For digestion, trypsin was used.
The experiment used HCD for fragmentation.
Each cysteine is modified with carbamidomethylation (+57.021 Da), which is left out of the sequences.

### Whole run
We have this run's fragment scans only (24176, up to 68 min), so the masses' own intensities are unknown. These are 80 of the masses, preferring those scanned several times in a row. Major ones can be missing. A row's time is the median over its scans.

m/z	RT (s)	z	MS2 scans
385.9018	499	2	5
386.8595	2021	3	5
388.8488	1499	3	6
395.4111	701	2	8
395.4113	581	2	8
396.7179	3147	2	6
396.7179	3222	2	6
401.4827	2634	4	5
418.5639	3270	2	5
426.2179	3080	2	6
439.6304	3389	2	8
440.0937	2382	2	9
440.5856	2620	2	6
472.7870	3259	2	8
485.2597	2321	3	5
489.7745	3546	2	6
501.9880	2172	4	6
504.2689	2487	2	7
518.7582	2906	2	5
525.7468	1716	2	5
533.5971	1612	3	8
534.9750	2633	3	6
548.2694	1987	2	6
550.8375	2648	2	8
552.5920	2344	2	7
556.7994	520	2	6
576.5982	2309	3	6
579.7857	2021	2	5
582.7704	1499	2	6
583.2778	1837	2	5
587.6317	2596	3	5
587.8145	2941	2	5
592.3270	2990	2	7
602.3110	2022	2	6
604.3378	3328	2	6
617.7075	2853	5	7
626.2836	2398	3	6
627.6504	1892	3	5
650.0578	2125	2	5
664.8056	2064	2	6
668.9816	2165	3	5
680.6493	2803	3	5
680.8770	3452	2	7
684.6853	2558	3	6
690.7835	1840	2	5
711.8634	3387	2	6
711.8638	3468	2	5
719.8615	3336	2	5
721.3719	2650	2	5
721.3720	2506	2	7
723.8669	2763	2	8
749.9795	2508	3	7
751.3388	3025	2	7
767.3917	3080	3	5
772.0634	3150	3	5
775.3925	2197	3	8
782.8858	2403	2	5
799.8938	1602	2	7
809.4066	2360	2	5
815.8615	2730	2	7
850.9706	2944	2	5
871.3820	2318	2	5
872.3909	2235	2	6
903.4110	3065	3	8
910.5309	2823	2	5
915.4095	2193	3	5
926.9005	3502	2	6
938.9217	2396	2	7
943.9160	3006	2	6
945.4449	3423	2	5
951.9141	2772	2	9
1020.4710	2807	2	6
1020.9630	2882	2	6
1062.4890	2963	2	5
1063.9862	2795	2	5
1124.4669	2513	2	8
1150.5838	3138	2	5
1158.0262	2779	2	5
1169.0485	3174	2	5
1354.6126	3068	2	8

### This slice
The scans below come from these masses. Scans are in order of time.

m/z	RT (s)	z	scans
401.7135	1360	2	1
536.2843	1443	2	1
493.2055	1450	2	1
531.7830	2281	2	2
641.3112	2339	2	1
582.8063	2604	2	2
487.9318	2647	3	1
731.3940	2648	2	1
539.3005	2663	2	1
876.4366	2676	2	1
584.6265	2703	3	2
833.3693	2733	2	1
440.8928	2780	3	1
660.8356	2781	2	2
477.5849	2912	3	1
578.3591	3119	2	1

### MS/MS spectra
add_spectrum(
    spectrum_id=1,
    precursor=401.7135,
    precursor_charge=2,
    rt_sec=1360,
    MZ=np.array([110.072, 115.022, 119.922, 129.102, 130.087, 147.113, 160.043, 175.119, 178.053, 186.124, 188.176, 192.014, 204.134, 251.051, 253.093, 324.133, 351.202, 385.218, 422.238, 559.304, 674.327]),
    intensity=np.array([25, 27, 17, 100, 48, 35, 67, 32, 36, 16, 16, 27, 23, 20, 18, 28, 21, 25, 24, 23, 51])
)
Peptide call: KDHAFGK, firm
Fragment ions:
  110.072 imm(H)
  129.102 y1-H2O+
  130.087 y1-NH3+
  147.113 y1+
  186.124 y2-H2O+
  204.134 y2+
  324.133 int(DHA)
  351.202 y3+
  422.238 y4+
  559.304 y5+
  674.327 y6+

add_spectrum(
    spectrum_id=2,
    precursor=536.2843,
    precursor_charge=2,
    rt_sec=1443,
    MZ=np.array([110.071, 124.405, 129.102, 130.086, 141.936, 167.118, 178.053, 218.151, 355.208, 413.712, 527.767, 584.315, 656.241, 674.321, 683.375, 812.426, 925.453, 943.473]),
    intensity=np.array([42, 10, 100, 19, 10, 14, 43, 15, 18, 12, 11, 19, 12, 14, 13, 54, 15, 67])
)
Peptide call: KMEVTQHAK, firm
Fragment ions:
  110.071 imm(H)
  129.102 y1-H2O+
  130.086 y1-NH3+
  218.151 y2+
  355.208 y3+
  527.767 p-NH3++
  584.315 y5+
  683.375 y6+
  812.426 y7+
  925.453 b8+
  943.473 y8+

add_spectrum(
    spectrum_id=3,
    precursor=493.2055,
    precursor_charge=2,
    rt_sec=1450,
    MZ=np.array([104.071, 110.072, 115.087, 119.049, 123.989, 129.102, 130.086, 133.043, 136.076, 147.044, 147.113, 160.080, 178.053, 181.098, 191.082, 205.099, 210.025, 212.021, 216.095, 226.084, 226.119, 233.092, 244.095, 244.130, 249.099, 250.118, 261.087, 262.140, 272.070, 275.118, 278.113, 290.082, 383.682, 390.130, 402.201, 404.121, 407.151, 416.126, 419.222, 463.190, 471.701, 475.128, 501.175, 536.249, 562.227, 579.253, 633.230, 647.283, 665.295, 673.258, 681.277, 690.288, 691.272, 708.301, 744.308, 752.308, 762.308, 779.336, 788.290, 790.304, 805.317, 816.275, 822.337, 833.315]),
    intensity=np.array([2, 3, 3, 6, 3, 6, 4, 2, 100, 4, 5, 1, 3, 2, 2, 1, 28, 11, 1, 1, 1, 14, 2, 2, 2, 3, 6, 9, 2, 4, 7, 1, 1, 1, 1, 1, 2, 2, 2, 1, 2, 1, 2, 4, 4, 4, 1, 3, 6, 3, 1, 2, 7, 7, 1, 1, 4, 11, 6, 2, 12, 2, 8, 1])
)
Peptide call: YNECR[Deamidated]DK, good
Fragment ions:
  129.102 y1-H2O+
  130.086 y1-NH3+
  133.043 imm(C(cam))
  136.076 imm(Y)
  147.113 y1+
  244.130 y2-H2O+
  250.118 a2+
  261.087 b2-NH3+
  262.140 y2+
  272.070 int(EC-H2O)
  278.113 b2+
  290.082 int(EC)
  390.130 b3-NH3+
  402.201 y3-NH3+
  404.121 int(NEC)
  407.151 b3+
  419.222 y3+
  562.227 y4-NH3+
  579.253 y4+
  690.288 y5-H2O+
  691.272 y5-NH3+
  708.301 y5+
  805.317 y6-NH3+
  822.337 y6+

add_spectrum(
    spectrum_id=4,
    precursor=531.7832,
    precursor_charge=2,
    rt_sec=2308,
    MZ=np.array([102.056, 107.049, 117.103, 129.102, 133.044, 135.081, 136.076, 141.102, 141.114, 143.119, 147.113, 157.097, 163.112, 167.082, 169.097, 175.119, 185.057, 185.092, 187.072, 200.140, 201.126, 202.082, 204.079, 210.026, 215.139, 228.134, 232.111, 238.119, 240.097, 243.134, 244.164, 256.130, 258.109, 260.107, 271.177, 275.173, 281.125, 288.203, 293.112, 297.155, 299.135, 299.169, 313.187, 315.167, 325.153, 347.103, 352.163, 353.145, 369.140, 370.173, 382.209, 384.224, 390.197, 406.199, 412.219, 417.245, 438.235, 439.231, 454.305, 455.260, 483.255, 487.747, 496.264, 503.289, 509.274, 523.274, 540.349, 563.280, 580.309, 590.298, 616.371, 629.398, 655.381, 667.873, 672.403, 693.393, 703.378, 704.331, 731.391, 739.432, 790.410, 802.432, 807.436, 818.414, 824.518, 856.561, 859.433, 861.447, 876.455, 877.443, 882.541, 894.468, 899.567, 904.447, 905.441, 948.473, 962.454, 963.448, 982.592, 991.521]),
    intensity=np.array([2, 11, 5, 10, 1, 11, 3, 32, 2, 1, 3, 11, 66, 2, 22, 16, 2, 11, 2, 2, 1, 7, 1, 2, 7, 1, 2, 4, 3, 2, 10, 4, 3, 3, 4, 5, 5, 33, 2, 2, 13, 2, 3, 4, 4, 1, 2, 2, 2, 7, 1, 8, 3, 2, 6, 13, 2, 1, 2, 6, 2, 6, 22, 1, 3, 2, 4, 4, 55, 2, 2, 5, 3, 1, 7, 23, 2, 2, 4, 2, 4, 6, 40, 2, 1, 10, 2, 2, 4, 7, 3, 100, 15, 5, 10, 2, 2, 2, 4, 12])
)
Peptide call: APSNIYEIR, firm
Fragment ions:
  102.056 imm(E)
  136.076 imm(Y)
  141.102 a2+
  157.097 int(PS-CO)
  167.082 int(PS-H2O)
  169.097 b2+
  175.119 y1+
  185.092 int(PS)
  202.082 int(SN)
  215.139 int(EI-CO)
  228.134 a3+
  238.119 b3-H2O+
  243.134 int(EI)
  256.130 b3+
  271.177 y2-NH3+
  281.125 int(PSN-H2O)
  288.203 y2+
  293.112 int(YE)
  297.155 int(SNI-H2O)
  299.135 int(PSN)
  315.167 int(SNI)
  352.163 b4-H2O+
  353.145 b4-NH3+
  370.173 b4+
  406.199 int(IYE)
  412.219 int(PSNI)
  417.245 y3+
  455.260 a5+
  483.255 b5+
  487.747 y8-NH3++
  496.264 y8++
  523.274 p-NH3++
  563.280 y4-NH3+
  580.309 y4+
  693.393 y5+
  790.410 y6-NH3+
  807.436 y6+
  876.455 y7-H2O+
  877.443 y7-NH3+
  894.468 y7+
  991.521 y8+

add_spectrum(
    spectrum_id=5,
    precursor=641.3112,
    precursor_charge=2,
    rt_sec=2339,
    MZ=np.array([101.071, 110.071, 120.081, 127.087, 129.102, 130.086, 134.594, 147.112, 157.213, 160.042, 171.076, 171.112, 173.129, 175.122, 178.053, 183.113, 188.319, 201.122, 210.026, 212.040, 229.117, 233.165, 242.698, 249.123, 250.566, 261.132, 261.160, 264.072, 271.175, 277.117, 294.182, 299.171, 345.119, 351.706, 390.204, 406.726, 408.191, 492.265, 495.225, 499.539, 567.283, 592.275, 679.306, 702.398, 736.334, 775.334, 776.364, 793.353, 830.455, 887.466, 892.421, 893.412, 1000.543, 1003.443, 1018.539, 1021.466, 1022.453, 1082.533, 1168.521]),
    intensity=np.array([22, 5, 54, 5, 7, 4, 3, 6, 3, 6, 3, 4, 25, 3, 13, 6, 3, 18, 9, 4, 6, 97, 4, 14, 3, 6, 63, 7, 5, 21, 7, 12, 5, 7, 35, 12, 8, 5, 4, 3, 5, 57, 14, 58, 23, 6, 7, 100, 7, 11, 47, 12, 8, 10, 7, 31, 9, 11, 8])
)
Peptide call: LFEVGGSPSCTK, firm
Fragment ions:
  120.081 imm(F)
  129.102 y1-H2O+
  130.086 y1-NH3+
  147.112 y1+
  201.122 int(EV-CO)
  229.117 int(EV)
  233.165 a2+
  249.123 int(FE-CO)
  261.160 b2+
  277.117 int(FE)
  390.204 b3+
  408.191 y3+
  495.225 y4+
  592.275 y5+
  679.306 y6+
  736.334 y7+
  775.334 y8-H2O+
  793.353 y8+
  892.421 y9+
  1003.443 y10-H2O+
  1021.466 y10+
  1168.521 y11+

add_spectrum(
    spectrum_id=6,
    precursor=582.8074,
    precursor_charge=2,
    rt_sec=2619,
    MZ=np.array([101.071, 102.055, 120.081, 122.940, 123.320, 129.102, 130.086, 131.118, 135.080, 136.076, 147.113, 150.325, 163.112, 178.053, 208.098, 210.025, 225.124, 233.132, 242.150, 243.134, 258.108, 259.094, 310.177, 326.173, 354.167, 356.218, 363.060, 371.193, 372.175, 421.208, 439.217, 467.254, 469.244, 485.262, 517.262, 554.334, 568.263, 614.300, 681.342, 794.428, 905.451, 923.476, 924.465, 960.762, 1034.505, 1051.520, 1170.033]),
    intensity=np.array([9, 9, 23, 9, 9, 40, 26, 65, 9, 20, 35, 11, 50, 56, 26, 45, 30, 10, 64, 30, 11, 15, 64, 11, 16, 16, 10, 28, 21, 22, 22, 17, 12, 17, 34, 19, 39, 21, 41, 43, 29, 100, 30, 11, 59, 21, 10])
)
Peptide call: IQELLEEYK, good
Fragment ions:
  101.071 imm(Q)
  102.055 imm(E)
  129.102 y1-H2O+
  130.086 y1-NH3+
  136.076 imm(Y)
  147.113 y1+
  225.124 b2-NH3+
  242.150 b2+
  243.134 int(EL)
  258.108 int(QE)
  259.094 int(EE)
  310.177 y2+
  354.167 b3-NH3+
  356.218 int(ELL)
  371.193 b3+
  372.175 int(LEE)
  421.208 y3-H2O+
  439.217 y3+
  467.254 b4-NH3+
  485.262 int(ELLE)
  517.262 y8-H2O++
  568.263 y4+
  681.342 y5+
  794.428 y6+
  905.451 y7-H2O+
  923.476 y7+
  1034.505 y8-NH3+
  1051.520 y8+

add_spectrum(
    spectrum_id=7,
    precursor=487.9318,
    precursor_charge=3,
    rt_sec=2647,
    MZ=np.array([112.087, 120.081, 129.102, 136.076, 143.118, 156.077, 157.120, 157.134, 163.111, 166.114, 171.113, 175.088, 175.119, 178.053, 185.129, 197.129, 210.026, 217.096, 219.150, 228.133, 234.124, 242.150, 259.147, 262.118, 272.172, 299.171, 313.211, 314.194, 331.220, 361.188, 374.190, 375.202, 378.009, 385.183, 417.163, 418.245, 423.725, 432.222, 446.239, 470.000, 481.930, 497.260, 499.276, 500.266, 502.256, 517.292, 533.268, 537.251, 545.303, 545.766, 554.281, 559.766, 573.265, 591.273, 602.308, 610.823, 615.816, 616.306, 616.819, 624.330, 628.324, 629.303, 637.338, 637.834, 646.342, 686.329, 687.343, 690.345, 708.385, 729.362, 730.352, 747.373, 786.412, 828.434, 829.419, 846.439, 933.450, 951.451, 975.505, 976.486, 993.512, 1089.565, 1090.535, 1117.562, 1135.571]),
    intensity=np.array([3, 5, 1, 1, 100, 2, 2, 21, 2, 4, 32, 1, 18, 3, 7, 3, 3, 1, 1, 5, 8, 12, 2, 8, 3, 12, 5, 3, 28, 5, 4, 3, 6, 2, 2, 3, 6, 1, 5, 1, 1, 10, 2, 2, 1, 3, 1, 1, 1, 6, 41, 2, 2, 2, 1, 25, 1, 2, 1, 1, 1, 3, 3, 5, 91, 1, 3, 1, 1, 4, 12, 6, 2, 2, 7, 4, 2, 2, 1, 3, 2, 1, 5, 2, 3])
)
Peptide call: GIAINFVTEADRR, firm
Fragment ions:
  112.087 imm(R-NH3)
  120.081 imm(F)
  143.118 a2+
  157.134 int(IA-CO)
  166.114 y2++
  171.113 b2+
  175.119 y1+
  185.129 int(IA)
  228.133 int(IN)
  234.124 int(NF-CO)
  242.150 b3+
  259.147 y4++
  262.118 int(NF)
  299.171 int(AIN)
  313.211 y2-H2O+
  314.194 y2-NH3+
  331.220 y2+
  361.188 int(NFV)
  374.190 y6++
  375.202 int(INF)
  417.163 int(TEAD)
  423.725 y7++
  446.239 int(AINF)
  481.930 p-H2O+++
  497.260 y8++
  499.276 y4-H2O+
  545.766 y9-NH3++
  554.281 y9++
  602.308 y10-NH3++
  610.823 y10++
  629.303 y5-NH3+
  637.338 y11-H2O++
  637.834 y11-NH3++
  646.342 y11++
  729.362 y6-H2O+
  730.352 y6-NH3+
  747.373 y6+
  828.434 y7-H2O+
  829.419 y7-NH3+
  846.439 y7+
  975.505 y8-H2O+
  976.486 y8-NH3+
  993.512 y8+
  1090.535 y9-NH3+

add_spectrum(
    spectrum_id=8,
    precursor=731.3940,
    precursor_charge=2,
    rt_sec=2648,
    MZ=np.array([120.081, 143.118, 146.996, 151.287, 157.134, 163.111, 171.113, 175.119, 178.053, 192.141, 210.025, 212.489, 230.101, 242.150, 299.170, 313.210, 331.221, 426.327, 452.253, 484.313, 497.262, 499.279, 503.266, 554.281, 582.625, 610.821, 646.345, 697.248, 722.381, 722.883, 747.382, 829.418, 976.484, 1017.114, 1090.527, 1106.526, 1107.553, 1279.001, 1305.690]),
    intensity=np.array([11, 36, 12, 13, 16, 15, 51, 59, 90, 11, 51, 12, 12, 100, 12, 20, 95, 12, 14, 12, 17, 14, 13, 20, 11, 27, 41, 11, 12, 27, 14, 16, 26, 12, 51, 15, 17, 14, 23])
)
The same neutral mass as scan 7, in a different charge state and at about the same time. Shared peaks include scan 7's b3+, y1+, y2+, y6+, y8++, y9++, y10++ and y11++.
Peptide call: GIAINFVTEADRR, firm
Fragment ions:
  120.081 imm(F)
  143.118 a2+
  171.113 b2+
  175.119 y1+
  242.150 b3+
  299.170 int(AIN)
  313.210 y2-H2O+
  331.221 y2+
  452.253 b5-NH3+
  497.262 y8++
  499.279 y4-H2O+
  554.281 y9++
  610.821 y10++
  646.345 y11++
  722.381 p-H2O++
  722.883 p-NH3++
  747.382 y6+
  829.418 y7-NH3+
  976.484 y8-NH3+
  1090.527 y9-NH3+
  1107.553 y9+

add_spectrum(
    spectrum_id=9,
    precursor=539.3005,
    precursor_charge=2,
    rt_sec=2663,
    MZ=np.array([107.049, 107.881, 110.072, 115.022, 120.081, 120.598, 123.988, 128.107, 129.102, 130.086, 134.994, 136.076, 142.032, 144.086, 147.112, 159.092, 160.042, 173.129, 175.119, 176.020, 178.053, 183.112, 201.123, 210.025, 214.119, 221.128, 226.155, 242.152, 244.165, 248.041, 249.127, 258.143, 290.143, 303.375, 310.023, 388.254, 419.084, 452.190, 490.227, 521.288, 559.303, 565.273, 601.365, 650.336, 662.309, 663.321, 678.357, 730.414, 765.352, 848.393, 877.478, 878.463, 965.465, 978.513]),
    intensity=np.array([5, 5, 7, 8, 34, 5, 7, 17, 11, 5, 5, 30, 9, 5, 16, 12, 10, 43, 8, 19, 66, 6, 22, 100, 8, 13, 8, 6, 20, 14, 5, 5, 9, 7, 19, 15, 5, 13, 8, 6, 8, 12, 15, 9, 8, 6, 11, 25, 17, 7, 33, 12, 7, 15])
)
Peptide call: VTFENVLQK, firm
Fragment ions:
  120.081 imm(F)
  129.102 y1-H2O+
  130.086 y1-NH3+
  147.112 y1+
  173.129 a2+
  183.112 b2-H2O+
  201.123 b2+
  244.165 y4++
  258.143 y2-NH3+
  388.254 y3+
  490.227 int(FENV)
  601.365 y5+
  730.414 y6+
  877.478 y7+

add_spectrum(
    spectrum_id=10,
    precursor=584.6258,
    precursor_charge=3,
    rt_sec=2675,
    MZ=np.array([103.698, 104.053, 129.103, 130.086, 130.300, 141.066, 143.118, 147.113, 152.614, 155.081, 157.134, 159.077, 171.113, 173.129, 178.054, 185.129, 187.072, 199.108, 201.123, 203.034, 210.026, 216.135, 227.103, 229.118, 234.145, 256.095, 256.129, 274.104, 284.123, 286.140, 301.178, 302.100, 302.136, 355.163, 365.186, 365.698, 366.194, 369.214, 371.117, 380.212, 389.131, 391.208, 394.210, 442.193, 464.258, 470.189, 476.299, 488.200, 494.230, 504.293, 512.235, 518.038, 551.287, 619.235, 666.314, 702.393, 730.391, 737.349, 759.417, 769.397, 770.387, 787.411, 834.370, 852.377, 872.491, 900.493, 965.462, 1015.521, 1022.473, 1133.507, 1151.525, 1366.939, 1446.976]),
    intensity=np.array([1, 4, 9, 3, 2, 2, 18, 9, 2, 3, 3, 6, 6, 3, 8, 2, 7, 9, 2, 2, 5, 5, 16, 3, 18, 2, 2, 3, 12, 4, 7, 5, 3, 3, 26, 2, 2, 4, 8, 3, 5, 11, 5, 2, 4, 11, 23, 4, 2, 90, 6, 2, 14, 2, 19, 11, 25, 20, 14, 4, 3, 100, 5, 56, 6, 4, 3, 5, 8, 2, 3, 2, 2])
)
Peptide call: RYALPEGIDADSVMSK, firm
Fragment ions:
  104.053 imm(M)
  129.103 y1-H2O+
  130.086 y1-NH3+
  143.118 int(GI-CO)
  147.113 y1+
  157.134 int(AL-CO)
  159.077 int(EG-CO)
  171.113 int(GI)
  185.129 int(AL)
  187.072 int(EG)
  199.108 int(PE-CO)
  201.123 int(ID-CO)
  216.135 y2-H2O+
  227.103 int(PE)
  229.118 int(ID)
  234.145 y2+
  256.095 int(ADS-H2O)
  274.104 int(ADS)
  284.123 int(PEG)
  286.140 int(GID)
  301.178 b5++
  302.100 int(DAD)
  302.136 int(DSV)
  365.186 y3+
  365.698 b6++
  389.131 int(DADS)
  391.208 b3+
  394.210 b7++
  464.258 y4+
  476.299 a4+
  504.293 b4+
  512.235 int(PEGID)
  551.287 y5+
  666.314 y6+
  702.393 a6+
  730.391 b6+
  737.349 y7+
  759.417 a7+
  769.397 b7-H2O+
  770.387 b7-NH3+
  787.411 b7+
  834.370 y8-H2O+
  852.377 y8+
  900.493 b8+
  965.462 y9+
  1015.521 b9+
  1133.507 y11-H2O+
  1151.525 y11+

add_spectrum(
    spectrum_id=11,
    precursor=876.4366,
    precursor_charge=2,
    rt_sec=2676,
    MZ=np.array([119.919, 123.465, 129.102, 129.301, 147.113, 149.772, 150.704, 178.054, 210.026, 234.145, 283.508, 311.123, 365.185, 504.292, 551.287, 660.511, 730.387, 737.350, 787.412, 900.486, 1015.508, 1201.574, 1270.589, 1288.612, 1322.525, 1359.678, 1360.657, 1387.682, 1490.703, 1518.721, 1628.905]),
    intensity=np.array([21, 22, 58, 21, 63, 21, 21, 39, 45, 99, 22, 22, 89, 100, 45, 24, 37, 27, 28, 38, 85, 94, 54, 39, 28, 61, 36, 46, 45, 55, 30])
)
Same neutral mass as scan 10, in a different charge state and at about the same time. The peaks in common include that scan's b7+, b8+, b9+, y1+, y2+, y3+, y5+ and y7+.
Peptide call: RYALPEGIDADSVMSK, firm
Fragment ions:
  129.102 y1-H2O+
  147.113 y1+
  234.145 y2+
  365.185 y3+
  504.292 b4+
  551.287 y5+
  730.387 b6+
  737.350 y7+
  787.412 b7+
  900.486 b8+
  1015.508 b9+
  1201.574 b11+
  1270.589 b12-H2O+
  1288.612 b12+
  1387.682 b13+
  1518.721 b14+

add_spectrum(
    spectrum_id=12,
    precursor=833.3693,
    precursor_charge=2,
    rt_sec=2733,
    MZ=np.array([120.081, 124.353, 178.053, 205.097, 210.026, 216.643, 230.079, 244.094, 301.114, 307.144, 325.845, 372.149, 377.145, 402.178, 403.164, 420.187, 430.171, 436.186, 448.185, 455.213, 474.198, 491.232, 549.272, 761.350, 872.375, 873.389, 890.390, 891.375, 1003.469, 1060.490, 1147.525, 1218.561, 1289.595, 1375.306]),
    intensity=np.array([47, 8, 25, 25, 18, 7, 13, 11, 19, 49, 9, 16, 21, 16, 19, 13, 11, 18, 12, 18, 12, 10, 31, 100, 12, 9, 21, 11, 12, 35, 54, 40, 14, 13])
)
Peptide call: FGGDAASGLEPDLECK, good
Fragment ions:
  120.081 imm(F)
  205.097 b2+
  244.094 int(GDA)
  301.114 int(GGDA)
  307.144 y2+
  377.145 b4+
  403.164 int(LEC)
  420.187 a5+
  430.171 b5-H2O+
  436.186 y3+
  448.185 b5+
  455.213 int(LEPD)
  549.272 y4+
  761.350 y6+
  872.375 y7-H2O+
  890.390 y7+
  1003.469 y8+
  1060.490 y9+
  1147.525 y10+
  1218.561 y11+
  1289.595 y12+

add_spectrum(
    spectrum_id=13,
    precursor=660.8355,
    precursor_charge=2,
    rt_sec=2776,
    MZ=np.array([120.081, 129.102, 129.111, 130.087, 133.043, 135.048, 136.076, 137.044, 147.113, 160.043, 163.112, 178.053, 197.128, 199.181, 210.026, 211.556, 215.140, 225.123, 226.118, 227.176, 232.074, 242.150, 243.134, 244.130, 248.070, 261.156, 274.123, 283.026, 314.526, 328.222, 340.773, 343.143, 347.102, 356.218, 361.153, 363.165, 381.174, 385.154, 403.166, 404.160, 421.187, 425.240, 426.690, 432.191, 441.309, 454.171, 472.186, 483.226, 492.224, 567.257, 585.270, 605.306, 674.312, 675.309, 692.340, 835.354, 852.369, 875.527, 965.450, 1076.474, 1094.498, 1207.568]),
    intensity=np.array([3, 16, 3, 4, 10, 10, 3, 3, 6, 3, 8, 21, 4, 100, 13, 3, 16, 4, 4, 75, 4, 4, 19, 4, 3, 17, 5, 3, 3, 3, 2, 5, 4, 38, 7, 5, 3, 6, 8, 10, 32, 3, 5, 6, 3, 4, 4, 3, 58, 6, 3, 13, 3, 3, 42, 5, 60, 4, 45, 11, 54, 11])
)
Peptide call: ILELCSIACNK, firm
Fragment ions:
  129.102 y1-H2O+
  130.087 y1-NH3+
  133.043 imm(C(cam))
  147.113 y1+
  199.181 a2+
  215.140 int(LE-CO)
  225.123 int(LE-H2O)
  227.176 b2+
  232.074 int(AC)
  243.134 int(LE)
  244.130 y2-NH3+
  248.070 int(CS)
  261.156 y2+
  274.123 int(LC)
  328.222 a3+
  343.143 int(LCS-H2O)
  356.218 b3+
  361.153 int(LCS)
  385.154 int(ELC-H2O)
  403.166 int(ELC)
  404.160 y3-NH3+
  421.187 y3+
  426.690 y7++
  432.191 int(CSIA)
  492.224 y4+
  605.306 y5+
  675.309 y6-NH3+
  692.340 y6+
  852.369 y7+
  965.450 y8+
  1094.498 y9+

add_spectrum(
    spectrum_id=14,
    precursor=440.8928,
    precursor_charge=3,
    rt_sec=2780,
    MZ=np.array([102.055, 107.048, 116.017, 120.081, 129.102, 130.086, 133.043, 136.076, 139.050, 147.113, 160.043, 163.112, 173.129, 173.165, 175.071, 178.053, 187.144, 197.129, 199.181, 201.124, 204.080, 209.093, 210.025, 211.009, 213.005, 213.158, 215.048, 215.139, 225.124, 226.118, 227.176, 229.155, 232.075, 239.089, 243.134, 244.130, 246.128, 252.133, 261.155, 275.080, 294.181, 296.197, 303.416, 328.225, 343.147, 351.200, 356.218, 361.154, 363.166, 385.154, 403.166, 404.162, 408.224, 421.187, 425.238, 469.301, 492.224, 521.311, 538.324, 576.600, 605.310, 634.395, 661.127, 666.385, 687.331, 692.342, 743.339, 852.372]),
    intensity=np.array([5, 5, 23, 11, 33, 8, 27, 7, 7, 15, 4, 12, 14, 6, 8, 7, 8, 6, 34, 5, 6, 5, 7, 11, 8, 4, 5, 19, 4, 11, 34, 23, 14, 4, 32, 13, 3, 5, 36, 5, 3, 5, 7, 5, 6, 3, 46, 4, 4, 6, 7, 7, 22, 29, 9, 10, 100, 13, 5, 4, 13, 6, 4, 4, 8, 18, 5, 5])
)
The same neutral mass as scan 13, in a different charge state and at about the same time. Recurring here: that scan's b3+, y1+, y2+, y3+, y4+, y5+, y6+ and y7+.
Peptide call: ILELCSIACNK, firm
Fragment ions:
  102.055 imm(E)
  129.102 y1-H2O+
  130.086 y1-NH3+
  133.043 imm(C(cam))
  147.113 y1+
  173.129 int(SI-CO)
  199.181 a2+
  201.124 int(SI)
  204.080 int(AC-CO)
  215.139 int(LE-CO)
  225.124 int(LE-H2O)
  227.176 b2+
  232.075 int(AC)
  243.134 int(LE)
  244.130 y2-NH3+
  261.155 y2+
  275.080 int(CN)
  328.225 a3+
  343.147 int(LCS-H2O)
  356.218 b3+
  361.154 int(LCS)
  385.154 int(ELC-H2O)
  403.166 int(ELC)
  404.162 y3-NH3+
  421.187 y3+
  469.301 b4+
  492.224 y4+
  605.310 y5+
  692.342 y6+
  852.372 y7+

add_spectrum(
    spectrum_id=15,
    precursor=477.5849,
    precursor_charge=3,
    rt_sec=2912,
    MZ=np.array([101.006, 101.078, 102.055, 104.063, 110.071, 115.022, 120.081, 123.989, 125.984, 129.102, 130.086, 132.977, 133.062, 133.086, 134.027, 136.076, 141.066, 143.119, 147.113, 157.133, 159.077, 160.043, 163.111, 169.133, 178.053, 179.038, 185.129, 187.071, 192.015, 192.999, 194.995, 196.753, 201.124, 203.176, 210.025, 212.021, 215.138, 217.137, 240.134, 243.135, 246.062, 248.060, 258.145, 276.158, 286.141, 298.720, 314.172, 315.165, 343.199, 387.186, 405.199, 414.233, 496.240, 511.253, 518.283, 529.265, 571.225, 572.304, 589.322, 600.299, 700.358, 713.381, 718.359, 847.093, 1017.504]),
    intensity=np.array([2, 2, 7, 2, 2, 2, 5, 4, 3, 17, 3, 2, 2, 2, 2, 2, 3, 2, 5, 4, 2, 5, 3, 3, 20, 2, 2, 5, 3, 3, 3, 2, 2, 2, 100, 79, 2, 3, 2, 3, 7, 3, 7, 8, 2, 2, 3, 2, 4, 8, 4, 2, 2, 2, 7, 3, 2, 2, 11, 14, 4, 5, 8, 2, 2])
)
Peptide call: ADVKDALEALEEK, firm
Fragment ions:
  102.055 imm(E)
  129.102 y1-H2O+
  130.086 y1-NH3+
  147.113 y1+
  159.077 a2+
  187.071 b2+
  258.145 a3+
  276.158 y2+
  286.141 b3+
  314.172 int(ALE)
  315.165 int(KDA)
  343.199 int(DVK)
  387.186 y3-H2O+
  405.199 y3+
  414.233 b4+
  511.253 b5-H2O+
  518.283 y4+
  529.265 b5+
  572.304 a6+
  589.322 y5+
  600.299 b6+
  700.358 y6-H2O+
  713.381 b7+
  718.359 y6+
  1017.504 y9+

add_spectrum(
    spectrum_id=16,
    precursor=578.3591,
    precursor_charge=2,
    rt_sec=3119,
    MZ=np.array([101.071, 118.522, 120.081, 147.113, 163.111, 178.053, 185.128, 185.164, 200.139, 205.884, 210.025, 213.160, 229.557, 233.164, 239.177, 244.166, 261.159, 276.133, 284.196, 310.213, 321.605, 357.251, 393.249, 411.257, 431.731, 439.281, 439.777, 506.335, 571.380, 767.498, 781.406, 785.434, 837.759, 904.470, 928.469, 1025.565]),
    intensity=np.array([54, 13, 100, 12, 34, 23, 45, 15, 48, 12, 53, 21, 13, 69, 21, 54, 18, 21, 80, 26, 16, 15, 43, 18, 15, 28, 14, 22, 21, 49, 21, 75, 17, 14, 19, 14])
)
Peptide call: LFQPVITIPK, tentative; or IFQPVITIPK, tentative
I/L variants: identical fragment masses.
Fragment ions under the best match:
  101.071 imm(Q)
  120.081 imm(F)
  147.113 y1+
  233.164 a2+
  244.166 y2+
  261.159 b2+
  310.213 int(PVI)
  357.251 y3+
  411.257 int(PVIT)
  439.281 y8-H2O++
  439.777 y8-NH3++
  571.380 y5+
  767.498 y7+

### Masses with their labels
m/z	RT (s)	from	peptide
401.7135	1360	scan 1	KDHAFGK
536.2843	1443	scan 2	KMEVTQHAK
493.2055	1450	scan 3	YNECR[Deamidated]DK
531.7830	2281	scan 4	APSNIYEIR
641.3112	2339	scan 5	LFEVGGSPSCTK
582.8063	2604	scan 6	IQELLEEYK
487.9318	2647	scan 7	GIAINFVTEADRR
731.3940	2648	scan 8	GIAINFVTEADRR
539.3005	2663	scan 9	VTFENVLQK
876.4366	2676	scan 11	RYALPEGIDADSVMSK
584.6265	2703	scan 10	RYALPEGIDADSVMSK
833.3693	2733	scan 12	FGGDAASGLEPDLECK
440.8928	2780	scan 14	ILELCSIACNK
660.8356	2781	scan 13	ILELCSIACNK
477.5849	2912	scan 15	ADVKDALEALEEK
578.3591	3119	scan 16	LFQPVITIPK (I or L uncertain)